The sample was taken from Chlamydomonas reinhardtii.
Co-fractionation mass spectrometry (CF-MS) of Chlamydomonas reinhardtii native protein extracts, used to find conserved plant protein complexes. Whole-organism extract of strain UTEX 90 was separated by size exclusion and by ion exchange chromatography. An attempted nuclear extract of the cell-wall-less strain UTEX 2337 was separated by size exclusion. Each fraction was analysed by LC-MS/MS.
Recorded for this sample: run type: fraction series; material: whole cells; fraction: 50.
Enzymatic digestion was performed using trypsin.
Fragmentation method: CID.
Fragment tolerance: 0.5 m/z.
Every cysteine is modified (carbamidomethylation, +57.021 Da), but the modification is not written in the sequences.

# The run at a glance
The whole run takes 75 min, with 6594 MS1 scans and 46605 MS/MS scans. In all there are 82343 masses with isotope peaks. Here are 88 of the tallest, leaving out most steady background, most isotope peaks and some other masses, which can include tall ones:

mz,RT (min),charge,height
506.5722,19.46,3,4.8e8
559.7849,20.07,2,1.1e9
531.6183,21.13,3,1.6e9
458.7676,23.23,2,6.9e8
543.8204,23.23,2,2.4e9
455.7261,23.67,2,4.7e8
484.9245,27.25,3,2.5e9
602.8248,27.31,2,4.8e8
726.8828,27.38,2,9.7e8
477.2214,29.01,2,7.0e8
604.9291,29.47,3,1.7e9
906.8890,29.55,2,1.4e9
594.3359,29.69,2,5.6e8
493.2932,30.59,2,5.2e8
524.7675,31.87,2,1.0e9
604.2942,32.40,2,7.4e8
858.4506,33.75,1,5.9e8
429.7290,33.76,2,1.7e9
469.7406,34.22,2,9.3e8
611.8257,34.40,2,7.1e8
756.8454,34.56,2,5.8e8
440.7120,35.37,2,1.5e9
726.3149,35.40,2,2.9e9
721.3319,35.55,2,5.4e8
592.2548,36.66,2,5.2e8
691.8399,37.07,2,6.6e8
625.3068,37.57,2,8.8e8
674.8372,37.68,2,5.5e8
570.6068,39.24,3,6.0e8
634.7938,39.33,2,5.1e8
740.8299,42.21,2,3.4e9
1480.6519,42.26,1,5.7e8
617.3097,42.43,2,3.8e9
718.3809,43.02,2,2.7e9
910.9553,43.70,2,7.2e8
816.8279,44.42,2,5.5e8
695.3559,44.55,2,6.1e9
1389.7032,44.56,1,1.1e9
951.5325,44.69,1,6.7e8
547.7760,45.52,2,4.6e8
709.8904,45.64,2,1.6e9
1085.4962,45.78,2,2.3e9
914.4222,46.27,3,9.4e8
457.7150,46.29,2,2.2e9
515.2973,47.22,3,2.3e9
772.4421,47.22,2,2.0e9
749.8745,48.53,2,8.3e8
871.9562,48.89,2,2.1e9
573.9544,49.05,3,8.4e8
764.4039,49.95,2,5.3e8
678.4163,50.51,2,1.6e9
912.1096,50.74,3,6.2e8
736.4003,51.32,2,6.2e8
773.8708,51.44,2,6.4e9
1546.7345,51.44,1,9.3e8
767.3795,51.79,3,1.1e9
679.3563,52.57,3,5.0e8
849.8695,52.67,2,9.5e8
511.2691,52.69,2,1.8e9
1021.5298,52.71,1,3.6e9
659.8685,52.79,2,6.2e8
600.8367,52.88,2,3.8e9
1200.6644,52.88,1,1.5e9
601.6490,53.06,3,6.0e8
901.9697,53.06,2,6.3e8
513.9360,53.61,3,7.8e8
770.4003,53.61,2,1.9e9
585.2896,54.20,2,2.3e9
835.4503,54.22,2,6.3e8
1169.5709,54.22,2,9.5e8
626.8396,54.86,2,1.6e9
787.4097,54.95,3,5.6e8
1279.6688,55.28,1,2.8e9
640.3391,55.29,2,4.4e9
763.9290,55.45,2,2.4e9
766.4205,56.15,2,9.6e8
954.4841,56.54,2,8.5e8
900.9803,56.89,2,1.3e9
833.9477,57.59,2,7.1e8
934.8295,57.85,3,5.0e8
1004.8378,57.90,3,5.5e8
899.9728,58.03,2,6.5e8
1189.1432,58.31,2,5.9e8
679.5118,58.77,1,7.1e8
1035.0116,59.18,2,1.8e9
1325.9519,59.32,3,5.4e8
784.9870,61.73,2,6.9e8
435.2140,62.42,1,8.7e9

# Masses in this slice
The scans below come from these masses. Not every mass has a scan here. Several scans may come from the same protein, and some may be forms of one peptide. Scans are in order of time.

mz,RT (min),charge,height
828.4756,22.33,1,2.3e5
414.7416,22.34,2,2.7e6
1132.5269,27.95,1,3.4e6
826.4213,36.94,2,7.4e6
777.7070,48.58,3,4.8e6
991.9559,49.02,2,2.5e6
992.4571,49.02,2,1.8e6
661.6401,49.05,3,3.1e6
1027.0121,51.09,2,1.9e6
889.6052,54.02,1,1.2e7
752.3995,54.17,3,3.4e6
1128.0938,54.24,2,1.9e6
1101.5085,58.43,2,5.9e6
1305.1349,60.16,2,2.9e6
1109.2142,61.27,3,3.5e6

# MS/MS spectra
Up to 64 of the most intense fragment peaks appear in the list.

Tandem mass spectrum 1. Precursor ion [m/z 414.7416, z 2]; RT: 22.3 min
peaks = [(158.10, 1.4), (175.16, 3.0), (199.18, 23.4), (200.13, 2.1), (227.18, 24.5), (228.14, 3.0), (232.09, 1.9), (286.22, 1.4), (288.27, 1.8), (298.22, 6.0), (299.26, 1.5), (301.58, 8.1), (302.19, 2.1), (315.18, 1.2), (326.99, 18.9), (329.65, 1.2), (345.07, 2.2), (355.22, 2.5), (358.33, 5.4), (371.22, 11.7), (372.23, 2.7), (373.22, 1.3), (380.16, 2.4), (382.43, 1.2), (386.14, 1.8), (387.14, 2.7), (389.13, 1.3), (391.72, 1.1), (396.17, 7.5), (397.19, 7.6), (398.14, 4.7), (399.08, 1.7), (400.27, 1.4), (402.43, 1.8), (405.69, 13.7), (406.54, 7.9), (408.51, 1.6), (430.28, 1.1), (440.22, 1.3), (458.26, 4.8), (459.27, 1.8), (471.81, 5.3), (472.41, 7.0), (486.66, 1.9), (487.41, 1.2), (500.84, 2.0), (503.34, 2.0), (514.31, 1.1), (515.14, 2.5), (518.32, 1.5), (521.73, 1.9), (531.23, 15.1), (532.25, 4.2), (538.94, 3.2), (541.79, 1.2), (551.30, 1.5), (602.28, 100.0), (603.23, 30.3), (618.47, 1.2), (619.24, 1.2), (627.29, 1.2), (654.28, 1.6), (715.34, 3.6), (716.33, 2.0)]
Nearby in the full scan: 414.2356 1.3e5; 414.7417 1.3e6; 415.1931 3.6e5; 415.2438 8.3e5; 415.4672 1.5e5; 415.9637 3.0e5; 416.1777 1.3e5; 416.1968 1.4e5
What each peak is:
mz,ion
175.16,y(1) +R
371.22,y(3) +PV
531.23,y(4) +C
602.28,y(5) +A
301.58,y(5) 2+
715.34,y(6) +L
358.33,y(6) 2+
227.18,b(2) +LL
298.22,b(3) +A
458.26,b(4) +C
199.18,a(2)
405.69,prec-H2O 2+
372.23,y(3) 13C
459.27,b(4) 13C
532.25,y(4) 13C
603.23,y(5) 13C
716.33,y(6) 13C
Rank 1: LLACPVR
Certainty: 95%

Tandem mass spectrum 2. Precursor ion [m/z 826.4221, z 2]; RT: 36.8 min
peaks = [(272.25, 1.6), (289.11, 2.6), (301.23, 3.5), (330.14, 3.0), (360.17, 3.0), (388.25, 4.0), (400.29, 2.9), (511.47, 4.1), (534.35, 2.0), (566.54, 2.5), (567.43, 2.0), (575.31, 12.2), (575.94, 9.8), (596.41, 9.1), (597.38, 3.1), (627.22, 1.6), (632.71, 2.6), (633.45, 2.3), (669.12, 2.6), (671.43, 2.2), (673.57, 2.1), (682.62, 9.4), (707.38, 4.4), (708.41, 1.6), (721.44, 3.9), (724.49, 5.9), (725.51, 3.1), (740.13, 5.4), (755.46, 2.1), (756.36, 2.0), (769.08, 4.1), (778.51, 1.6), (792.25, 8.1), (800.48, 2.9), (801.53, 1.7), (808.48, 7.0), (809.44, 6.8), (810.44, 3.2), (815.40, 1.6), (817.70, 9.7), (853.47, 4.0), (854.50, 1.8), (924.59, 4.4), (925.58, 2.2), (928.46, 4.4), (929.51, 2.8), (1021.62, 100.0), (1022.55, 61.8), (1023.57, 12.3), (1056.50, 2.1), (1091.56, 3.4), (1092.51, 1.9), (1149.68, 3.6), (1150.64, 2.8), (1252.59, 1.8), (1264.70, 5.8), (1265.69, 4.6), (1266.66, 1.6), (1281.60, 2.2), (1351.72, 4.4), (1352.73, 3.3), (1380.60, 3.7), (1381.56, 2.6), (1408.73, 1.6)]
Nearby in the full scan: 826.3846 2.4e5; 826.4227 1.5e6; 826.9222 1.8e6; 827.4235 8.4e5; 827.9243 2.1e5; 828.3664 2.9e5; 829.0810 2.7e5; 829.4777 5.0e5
What each peak is:
mz,ion
301.23,y(3) +GPK
400.29,y(4) +V
596.41,y(6) +PV
724.49,y(7) +Q
853.47,y(8) +E
924.59,y(9) +A
1021.62,y(10) +P
511.47,y(10) 2+
1149.68,y(11) +K
575.31,y(11) 2+
1264.70,y(12) +D
682.62,y(13) 2+ +V
740.13,y(14) 2+ +D
289.11,b(2) +(ac)-MD
388.25,b(3) +V
928.46,b(8)
1056.50,b(9) +Q
1252.59,b(11) +PV
1351.72,b(12) +V
1408.73,b(13) +G
707.38,y(7)-NH3
360.17,a(3)
817.70,prec-H2O 2+
597.38,y(6) 13C
708.41,y(7)-NH3 13C
725.51,y(7) 13C
854.50,y(8) 13C
925.58,y(9) 13C
929.51,b(8) 13C
1022.55,y(10) 13C
1150.64,y(11) 13C
1265.69,y(12) 13C
1352.73,b(12) 13C
Rank 1: (ac)-MDVDKPAEQPVVGPK
Certainty: 99%

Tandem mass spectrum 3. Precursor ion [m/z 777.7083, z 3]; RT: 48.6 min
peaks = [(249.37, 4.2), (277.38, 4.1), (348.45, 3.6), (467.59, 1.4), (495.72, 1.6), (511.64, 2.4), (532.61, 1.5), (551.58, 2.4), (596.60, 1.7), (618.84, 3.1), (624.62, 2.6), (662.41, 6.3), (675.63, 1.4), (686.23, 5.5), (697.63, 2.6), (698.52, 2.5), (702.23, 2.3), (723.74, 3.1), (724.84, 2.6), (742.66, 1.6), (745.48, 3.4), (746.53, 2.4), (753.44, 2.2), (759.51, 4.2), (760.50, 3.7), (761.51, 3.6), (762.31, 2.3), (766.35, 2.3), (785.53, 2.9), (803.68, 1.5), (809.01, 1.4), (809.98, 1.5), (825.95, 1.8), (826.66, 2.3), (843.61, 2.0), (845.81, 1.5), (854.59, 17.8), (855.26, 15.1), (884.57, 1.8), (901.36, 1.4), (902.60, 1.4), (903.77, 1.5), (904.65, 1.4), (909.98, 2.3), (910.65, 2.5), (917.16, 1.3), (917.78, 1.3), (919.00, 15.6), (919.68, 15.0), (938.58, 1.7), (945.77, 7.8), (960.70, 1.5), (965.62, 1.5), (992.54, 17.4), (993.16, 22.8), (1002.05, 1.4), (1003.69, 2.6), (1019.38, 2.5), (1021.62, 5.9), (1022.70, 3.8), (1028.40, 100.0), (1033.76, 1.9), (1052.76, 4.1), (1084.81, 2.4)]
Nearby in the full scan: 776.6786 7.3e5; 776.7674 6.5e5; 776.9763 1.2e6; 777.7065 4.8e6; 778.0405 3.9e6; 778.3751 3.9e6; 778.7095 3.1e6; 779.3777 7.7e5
What each peak is:
mz,ion
785.53,y(6)
1021.62,y(8) +HV
697.63,y(12) 2+
854.59,y(15) 2+ +GEQ
919.00,y(16) 2+ +E
1028.40,y(18) 2+ +AF
1084.81,y(19) 2+ +L
277.38,b(2) +YL
348.45,b(3) +A
624.62,b(5) +FE
1003.69,y(8)-H2O
249.37,a(2)
992.54,y(17) 2+ or b(9)-NH3
1022.70,y(8) 13C
Rank 1: YLAFEGEQASTLHVSSLYCR
Certainty: 99%

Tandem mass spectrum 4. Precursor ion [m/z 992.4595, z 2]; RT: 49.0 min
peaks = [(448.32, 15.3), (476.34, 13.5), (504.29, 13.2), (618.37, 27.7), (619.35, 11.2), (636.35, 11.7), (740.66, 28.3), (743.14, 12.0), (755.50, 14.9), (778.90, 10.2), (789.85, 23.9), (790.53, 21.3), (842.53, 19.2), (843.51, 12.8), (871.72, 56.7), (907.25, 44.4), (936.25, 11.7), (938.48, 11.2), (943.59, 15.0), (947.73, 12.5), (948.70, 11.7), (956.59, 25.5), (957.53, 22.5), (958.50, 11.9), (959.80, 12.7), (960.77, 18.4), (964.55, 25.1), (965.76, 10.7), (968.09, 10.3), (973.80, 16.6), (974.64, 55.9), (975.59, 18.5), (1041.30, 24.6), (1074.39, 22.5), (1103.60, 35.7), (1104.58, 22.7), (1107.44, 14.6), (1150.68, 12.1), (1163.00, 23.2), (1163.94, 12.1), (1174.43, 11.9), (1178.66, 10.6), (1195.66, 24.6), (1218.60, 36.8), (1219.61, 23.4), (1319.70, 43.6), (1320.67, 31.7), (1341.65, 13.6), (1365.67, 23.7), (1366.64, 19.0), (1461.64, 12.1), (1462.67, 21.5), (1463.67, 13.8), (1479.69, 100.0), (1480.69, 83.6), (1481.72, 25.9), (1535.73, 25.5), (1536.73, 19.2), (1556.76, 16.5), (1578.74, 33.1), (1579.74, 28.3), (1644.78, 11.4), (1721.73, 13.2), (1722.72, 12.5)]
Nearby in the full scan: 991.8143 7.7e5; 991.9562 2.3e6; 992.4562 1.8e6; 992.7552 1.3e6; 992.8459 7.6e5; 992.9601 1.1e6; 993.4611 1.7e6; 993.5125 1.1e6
What each peak is:
mz,ion
448.32,y(3) +WDK
618.37,y(5) +GL
755.50,y(6) +H
842.53,y(7) +S
956.59,y(8) +N
1103.60,y(9) +F
1218.60,y(10) +D
1319.70,y(11) +T
1479.69,y(12) +C
740.66,y(12) 2+
1578.74,y(13) +V
789.85,y(13) 2+
871.72,y(14) 2+ +Y
907.25,y(15) 2+ +A
504.29,b(5)
1365.67,b(12)
1535.73,b(14) +GL
1721.73,b(15) +W
938.48,y(8)-H2O
1461.64,y(12)-H2O
1462.67,y(12)-NH3
476.34,a(5)
636.35,a(6)
619.35,y(5) 13C
843.51,y(7) 13C
1104.58,y(9) 13C
1219.61,y(10) 13C
1320.67,y(11) 13C
1366.64,b(12) 13C
1463.67,y(12)-NH3 13C
1480.69,y(12) 13C
1536.73,b(14) 13C
1579.74,y(13) 13C
1722.72,b(15) 13C
Rank 1: GLAYVCTDFNSHGLWDK picked at isotope +1
Certainty: 99%

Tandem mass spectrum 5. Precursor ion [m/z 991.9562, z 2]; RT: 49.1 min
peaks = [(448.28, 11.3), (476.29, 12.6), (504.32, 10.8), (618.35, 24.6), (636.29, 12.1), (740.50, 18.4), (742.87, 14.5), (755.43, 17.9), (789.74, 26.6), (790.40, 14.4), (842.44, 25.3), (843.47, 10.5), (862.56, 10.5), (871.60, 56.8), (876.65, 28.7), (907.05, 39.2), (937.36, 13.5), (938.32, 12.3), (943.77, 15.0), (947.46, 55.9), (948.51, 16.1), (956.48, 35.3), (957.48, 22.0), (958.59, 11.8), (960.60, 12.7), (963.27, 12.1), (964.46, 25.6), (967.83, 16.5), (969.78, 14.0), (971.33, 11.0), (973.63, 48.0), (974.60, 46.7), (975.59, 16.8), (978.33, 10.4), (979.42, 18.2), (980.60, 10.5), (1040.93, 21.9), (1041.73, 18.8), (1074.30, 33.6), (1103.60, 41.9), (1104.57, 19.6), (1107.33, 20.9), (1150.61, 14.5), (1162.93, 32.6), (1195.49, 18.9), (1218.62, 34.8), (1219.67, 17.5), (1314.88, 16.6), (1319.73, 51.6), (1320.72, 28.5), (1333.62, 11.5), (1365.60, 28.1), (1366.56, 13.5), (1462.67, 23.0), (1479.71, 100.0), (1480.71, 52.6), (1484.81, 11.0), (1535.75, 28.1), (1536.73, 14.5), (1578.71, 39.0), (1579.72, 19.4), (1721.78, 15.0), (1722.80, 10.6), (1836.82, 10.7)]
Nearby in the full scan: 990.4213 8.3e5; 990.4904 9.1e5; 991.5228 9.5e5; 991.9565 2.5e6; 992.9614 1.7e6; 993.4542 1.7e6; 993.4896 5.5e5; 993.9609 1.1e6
What each peak is:
mz,ion
448.28,y(3) +WDK
618.35,y(5) +GL
755.43,y(6) +H
842.44,y(7) +S
956.48,y(8) +N
1103.60,y(9) +F
1218.62,y(10) +D
1319.73,y(11) +T
1479.71,y(12) +C
740.50,y(12) 2+
1578.71,y(13) +V
871.60,y(14) 2+ +Y
907.05,y(15) 2+ +A
504.32,b(5)
1365.60,b(12)
1535.75,b(14) +GL
1721.78,b(15) +W
1836.82,b(16) +D
1462.67,y(12)-NH3
476.29,a(5)
636.29,a(6)
862.56,y(14)-H2O 2+ or b(8)-H2O
843.47,y(7) 13C
957.48,y(8) 13C
1104.57,y(9) 13C
1219.67,y(10) 13C
1320.72,y(11) 13C
1366.56,b(12) 13C
1480.71,y(12) 13C
1536.73,b(14) 13C
1579.72,y(13) 13C
1722.80,b(15) 13C
Rank 1: GLAYVCTDFNSHGLWDK
Certainty: 99%

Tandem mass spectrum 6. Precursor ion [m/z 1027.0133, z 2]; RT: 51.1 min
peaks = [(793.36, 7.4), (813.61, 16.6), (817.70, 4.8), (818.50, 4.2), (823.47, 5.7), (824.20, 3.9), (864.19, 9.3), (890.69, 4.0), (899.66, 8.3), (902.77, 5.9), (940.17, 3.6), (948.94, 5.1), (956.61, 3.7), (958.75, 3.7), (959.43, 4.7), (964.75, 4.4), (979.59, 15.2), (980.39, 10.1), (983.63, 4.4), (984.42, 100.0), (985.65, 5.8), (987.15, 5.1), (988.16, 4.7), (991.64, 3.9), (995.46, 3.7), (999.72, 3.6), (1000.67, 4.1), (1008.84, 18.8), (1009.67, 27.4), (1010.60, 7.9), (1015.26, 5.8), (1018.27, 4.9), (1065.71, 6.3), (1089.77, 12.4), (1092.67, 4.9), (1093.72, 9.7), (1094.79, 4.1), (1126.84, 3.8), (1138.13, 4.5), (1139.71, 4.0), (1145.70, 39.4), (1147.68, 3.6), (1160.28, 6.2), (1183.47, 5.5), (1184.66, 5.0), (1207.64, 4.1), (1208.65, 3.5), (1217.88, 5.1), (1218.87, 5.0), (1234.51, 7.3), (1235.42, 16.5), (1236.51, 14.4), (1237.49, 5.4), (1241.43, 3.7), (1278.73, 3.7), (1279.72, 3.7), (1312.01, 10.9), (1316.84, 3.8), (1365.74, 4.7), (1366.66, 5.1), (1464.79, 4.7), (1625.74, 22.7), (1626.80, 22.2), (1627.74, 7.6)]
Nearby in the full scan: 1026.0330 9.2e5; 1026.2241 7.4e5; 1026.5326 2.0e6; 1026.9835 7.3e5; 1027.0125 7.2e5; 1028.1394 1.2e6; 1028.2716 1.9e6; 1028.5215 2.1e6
What each peak is:
mz,ion
793.36,y(7)
979.59,y(8) +W
1092.67,y(9) +L
1207.64,y(10) +D
1278.73,y(11) +A
1365.74,y(12) +S
1625.74,y(14) +PY
813.61,y(14) 2+
864.19,y(15) 2+ +T
899.66,y(16) 2+ +A
1208.65,y(10) 13C
1279.72,y(11) 13C
1626.80,y(14) 13C
Rank 1: GVVATPYSADLWGHYAAFK
Certainty: 90%

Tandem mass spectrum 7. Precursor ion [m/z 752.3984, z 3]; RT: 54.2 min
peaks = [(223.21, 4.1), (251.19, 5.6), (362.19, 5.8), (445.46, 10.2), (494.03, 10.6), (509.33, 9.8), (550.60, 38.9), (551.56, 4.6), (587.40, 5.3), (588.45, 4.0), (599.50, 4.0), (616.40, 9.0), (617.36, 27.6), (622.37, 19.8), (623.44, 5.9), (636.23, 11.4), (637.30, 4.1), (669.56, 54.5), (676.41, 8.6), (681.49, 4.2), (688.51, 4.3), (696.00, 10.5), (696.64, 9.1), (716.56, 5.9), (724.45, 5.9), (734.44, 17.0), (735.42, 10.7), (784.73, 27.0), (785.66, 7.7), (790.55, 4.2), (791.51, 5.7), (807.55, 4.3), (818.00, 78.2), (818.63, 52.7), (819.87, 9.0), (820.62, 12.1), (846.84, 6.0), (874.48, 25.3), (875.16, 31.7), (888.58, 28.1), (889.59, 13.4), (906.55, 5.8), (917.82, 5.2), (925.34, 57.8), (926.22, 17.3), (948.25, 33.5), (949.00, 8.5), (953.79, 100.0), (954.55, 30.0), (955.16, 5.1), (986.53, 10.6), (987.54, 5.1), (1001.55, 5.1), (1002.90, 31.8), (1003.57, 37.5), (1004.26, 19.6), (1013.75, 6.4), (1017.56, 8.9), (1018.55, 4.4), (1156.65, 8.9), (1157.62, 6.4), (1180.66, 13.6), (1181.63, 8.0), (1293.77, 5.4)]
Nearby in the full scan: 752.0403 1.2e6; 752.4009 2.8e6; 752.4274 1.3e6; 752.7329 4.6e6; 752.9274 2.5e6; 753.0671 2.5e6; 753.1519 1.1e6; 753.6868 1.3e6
What each peak is:
mz,ion
445.46,y(7) 2+
986.53,y(8) +P
550.60,y(9) 2+ +L
784.73,y(14) 2+
925.34,y(17) 2+ +PLA
953.79,y(18) 2+ +G
636.23,y(18) 3+
1002.90,y(19) 2+ +V
251.19,b(2) +SY
617.36,b(6)
688.51,b(7) +A
1156.65,b(12)
734.44,y(6)-H2O
1180.66,y(10)-H2O
599.50,b(6)-H2O
874.48,b(17)-H2O 2+
223.21,a(2)
494.03,y(8) 2+ or y(13)-H2O 3+
987.54,y(8) 13C
1157.62,b(12) 13C
1181.63,y(10)-H2O 13C
Rank 1: SYVGPLAAAQVVLPHDFDSIR
Certainty: 99%

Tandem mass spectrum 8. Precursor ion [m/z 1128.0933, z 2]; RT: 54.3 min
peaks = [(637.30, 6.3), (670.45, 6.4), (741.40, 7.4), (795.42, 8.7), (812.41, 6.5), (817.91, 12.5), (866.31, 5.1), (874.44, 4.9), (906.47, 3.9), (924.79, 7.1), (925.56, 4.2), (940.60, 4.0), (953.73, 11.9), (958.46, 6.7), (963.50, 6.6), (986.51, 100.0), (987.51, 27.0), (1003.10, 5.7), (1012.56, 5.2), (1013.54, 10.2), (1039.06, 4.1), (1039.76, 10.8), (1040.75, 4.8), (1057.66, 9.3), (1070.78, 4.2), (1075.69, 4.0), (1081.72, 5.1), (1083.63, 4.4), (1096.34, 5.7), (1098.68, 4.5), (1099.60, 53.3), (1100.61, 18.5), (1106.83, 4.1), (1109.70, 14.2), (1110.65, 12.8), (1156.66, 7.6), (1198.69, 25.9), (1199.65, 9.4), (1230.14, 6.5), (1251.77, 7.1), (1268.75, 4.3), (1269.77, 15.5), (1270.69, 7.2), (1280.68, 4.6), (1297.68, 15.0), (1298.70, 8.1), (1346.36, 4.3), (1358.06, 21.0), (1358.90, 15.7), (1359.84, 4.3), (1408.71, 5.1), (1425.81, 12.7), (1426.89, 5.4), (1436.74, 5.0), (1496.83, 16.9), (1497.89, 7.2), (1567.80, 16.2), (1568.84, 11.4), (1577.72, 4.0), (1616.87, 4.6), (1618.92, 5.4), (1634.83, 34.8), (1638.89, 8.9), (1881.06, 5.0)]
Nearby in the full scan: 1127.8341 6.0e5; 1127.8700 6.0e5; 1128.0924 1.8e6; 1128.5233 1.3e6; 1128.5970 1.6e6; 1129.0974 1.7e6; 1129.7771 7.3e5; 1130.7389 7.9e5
Same neutral mass as scan 7, at another charge and at about the same time. Recurring here: that scan's b(12), y(8), y(18) 2+ and y(19) 2+.
What each peak is:
mz,ion
637.30,y(5)
986.51,y(8) +PHD
1099.60,y(9) +L
1198.69,y(10) +V
1297.68,y(11) +V
1425.81,y(12) +Q
1496.83,y(13) +A
1567.80,y(14) +A
1638.89,y(15) +A
953.73,y(18) 2+ +GPL
1003.10,y(19) 2+ +V
958.46,b(10)
1057.66,b(11) +V
1156.66,b(12) +V
1269.77,b(13) +L
1618.92,b(16) +PHD
1881.06,b(18) +FD
1280.68,y(11)-NH3
1408.71,y(12)-NH3
670.45,b(7)-H2O
741.40,b(8)-H2O
812.41,b(9)-H2O
940.60,b(10)-H2O
1251.77,b(13)-H2O
987.51,y(8) 13C
1100.61,y(9) 13C
1199.65,y(10) 13C
1270.69,b(13) 13C
1298.70,y(11) 13C
1426.89,y(12) 13C
1497.89,y(13) 13C
1568.84,y(14) 13C
Rank 1: SYVGPLAAAQVVLPHDFDSIR
Certainty: 99%

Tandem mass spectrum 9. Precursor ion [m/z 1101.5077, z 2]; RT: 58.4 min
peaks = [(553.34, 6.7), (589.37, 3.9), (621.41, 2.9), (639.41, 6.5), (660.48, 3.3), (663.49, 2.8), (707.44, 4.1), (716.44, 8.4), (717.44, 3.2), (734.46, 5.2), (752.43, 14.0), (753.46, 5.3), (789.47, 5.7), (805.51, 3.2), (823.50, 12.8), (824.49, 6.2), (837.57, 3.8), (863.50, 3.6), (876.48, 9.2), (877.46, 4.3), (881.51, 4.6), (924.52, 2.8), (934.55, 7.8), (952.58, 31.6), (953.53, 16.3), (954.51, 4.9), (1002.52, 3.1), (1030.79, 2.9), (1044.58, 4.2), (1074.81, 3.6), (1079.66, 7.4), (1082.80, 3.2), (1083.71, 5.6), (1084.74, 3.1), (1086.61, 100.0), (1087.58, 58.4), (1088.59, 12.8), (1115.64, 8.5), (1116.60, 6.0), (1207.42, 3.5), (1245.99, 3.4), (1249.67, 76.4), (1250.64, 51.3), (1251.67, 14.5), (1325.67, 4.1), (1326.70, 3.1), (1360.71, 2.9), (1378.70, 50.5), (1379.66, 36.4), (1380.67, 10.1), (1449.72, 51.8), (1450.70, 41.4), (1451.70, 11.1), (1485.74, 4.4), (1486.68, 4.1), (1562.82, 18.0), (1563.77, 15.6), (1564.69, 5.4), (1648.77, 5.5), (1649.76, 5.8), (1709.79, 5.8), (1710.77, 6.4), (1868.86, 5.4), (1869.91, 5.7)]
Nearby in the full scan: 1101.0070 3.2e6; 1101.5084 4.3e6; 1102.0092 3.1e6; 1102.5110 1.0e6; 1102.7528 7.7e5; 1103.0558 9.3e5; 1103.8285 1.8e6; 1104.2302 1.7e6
What each peak is:
mz,ion
553.34,y(4)
716.44,y(5) +Y
876.48,y(6) +C
1086.61,y(8) +PL
1249.67,y(9) +Y
1378.70,y(10) +E
1449.72,y(11) +A
1562.82,y(12) +L
1709.79,y(13) +F
639.41,b(6)
752.43,b(7) +L
823.50,b(8) +A
952.58,b(9) +E
1115.64,b(10) +Y
1325.67,b(12) +PL
1485.74,b(13) +C
1648.77,b(14) +Y
1868.86,b(16) +GY
1360.71,y(10)-H2O
621.41,b(6)-H2O
734.46,b(7)-H2O
805.51,b(8)-H2O
934.55,b(9)-H2O
924.52,a(9)
717.44,y(5) 13C
753.46,b(7) 13C
824.49,b(8) 13C
877.46,y(6) 13C
953.53,b(9) 13C
1087.58,y(8) 13C
1116.60,b(10) 13C
1250.64,y(9) 13C
1326.70,b(12) 13C
1379.66,y(10) 13C
1450.70,y(11) 13C
1486.68,b(13) 13C
1563.77,y(12) 13C
1649.76,b(14) 13C
1710.77,y(13) 13C
1869.91,b(16) 13C
Rank 1: AAYDAFLAEYPLCYGYWK picked at isotope +1
Certainty: 99%

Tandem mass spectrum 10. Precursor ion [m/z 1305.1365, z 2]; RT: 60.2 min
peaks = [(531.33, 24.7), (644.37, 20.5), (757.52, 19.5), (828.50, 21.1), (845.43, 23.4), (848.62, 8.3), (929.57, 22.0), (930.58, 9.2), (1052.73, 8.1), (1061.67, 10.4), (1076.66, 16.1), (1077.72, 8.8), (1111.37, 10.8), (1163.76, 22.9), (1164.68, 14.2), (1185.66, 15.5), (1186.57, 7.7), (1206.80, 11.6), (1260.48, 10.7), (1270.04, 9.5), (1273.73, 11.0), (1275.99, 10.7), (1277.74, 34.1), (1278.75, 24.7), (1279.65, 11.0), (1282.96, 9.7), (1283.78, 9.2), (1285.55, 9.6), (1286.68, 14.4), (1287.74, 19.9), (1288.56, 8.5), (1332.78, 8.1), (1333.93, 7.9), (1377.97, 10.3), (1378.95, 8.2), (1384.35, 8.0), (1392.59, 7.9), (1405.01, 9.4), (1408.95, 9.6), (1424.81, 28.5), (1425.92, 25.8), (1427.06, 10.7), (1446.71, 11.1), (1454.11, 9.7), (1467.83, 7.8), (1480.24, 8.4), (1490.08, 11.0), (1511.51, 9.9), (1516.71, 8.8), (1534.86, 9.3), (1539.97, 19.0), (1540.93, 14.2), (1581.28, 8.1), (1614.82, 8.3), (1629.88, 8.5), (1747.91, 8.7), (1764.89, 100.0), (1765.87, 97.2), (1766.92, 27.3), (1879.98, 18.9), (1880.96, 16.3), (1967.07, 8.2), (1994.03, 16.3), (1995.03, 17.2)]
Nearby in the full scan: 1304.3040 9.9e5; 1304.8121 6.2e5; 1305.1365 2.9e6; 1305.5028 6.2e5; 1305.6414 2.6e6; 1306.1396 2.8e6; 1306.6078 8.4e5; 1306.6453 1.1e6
What each peak is:
mz,ion
531.33,y(5)
644.37,y(6) +L
757.52,y(7) +L
929.57,y(9) +TA
1076.66,y(10) +F
1163.76,y(11) +S
1277.74,y(12) +N
1424.81,y(13) +F
1539.97,y(14) +D
1764.89,y(16) +PQ
1879.98,y(17) +D
1994.03,y(18) +N
1061.67,y(19) 2+ +Q
1111.37,y(20) 2+ +V
845.43,b(7)
1185.66,b(10) +PQD
1332.78,b(11) +F
1446.71,b(12) +N
1747.91,y(16)-NH3
1516.71,b(13)-NH3
828.50,y(8) or b(7)-NH3
930.58,y(9) 13C
1077.72,y(10) 13C
1164.68,y(11) 13C
1186.57,b(10) 13C
1278.75,y(12) 13C
1333.93,b(11) 13C
1425.92,y(13) 13C
1540.93,y(14) 13C
1765.87,y(16) 13C
1880.96,y(17) 13C
1995.03,y(18) 13C
Rank 1: WTTVQNDPQDFNSFTALLGIADR
Certainty: 99%

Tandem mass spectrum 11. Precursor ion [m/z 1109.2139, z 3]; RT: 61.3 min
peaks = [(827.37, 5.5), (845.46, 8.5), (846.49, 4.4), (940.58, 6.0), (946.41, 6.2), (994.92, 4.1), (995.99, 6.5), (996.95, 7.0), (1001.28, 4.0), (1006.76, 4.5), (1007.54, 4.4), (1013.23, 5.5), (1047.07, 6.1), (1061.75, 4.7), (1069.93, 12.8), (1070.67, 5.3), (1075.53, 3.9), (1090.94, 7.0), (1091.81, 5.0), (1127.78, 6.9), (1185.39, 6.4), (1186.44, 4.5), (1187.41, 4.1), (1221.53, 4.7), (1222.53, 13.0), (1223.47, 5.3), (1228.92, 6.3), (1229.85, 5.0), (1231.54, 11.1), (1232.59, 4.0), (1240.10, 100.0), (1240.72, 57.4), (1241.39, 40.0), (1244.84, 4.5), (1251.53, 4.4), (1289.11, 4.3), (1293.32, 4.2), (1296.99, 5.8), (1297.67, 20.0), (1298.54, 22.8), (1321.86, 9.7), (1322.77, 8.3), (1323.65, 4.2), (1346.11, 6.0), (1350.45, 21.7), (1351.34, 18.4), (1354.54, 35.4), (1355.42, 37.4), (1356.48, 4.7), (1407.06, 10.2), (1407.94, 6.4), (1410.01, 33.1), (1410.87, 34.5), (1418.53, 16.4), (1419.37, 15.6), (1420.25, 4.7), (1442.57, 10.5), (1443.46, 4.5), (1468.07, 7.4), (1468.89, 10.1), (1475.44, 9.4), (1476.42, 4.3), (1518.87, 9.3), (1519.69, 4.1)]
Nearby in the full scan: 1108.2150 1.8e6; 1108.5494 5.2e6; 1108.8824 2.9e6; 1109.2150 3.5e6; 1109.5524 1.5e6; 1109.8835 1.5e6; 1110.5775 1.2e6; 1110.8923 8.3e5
What each peak is:
mz,ion
1069.93,y(19) 2+
1127.78,y(20) 2+ +D
1240.10,y(22) 2+ +PQ
1297.67,y(23) 2+ +D
1354.54,y(24) 2+ +N
1418.53,y(25) 2+ +Q
1518.87,y(27) 2+ +TV
845.46,b(7)
1185.39,b(10) +PQD
1475.44,b(26) 2+
846.49,b(7) 13C
1186.44,b(10) 13C
Rank 1: WTTVQNDPQDFN(deam)SFTALLGIADRLEDVEK picked at isotope +2
Certainty: 70%
Other candidates: WTTVQNDPQ(deam)DFNSFTALLGIADRLEDVEK picked at isotope +2 (15%)

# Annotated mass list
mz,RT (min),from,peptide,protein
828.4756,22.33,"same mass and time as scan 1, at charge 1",LLACPVR,Suppressor of forked domain-containing protein (A0A2K3CU98)
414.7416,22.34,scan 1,LLACPVR,Suppressor of forked domain-containing protein (A0A2K3CU98)
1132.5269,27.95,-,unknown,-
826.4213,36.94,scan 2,(ac)-MDVDKPAEQPVVGPK,Suppressor of forked domain-containing protein (A0A2K3CU98)
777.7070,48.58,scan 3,YLAFEGEQASTLHVSSLYCR,Suppressor of forked domain-containing protein (A0A2K3CU98)
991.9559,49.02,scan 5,GLAYVCTDFNSHGLWDK,Suppressor of forked domain-containing protein (A0A2K3CU98)
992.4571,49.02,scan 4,GLAYVCTDFNSHGLWDK picked at isotope +1,Suppressor of forked domain-containing protein (A0A2K3CU98)
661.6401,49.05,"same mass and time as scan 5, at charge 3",GLAYVCTDFNSHGLWDK,Suppressor of forked domain-containing protein (A0A2K3CU98)
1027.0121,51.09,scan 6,GVVATPYSADLWGHYAAFK,Suppressor of forked domain-containing protein (A0A2K3CU98)
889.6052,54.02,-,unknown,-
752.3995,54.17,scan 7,SYVGPLAAAQVVLPHDFDSIR,Suppressor of forked domain-containing protein (A0A2K3CU98)
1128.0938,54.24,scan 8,SYVGPLAAAQVVLPHDFDSIR,Suppressor of forked domain-containing protein (A0A2K3CU98)
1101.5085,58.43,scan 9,AAYDAFLAEYPLCYGYWK picked at isotope +1,Suppressor of forked domain-containing protein (A0A2K3CU98)
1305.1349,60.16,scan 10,WTTVQNDPQDFNSFTALLGIADR,Suppressor of forked domain-containing protein (A0A2K3CU98)
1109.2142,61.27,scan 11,WTTVQNDPQDFN(deam)SFTALLGIADRLEDVEK picked at isotope +2 (uncertain),"Suppressor of forked domain-containing protein (A0A2K3CU98), if the peptide is right"

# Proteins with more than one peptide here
- Scans 1, 2, 3, 4, 5, 6, 7, 8, 9 and 10: 8 peptides of Suppressor of forked domain-containing protein (CHLRE_16g670300v5, A0A2K3CU98). These scans cover residues 1-15, 43-65, 74-91, 113-131, 149-192 and 203-223 of its 744 residues. Scan 11 may belong here too.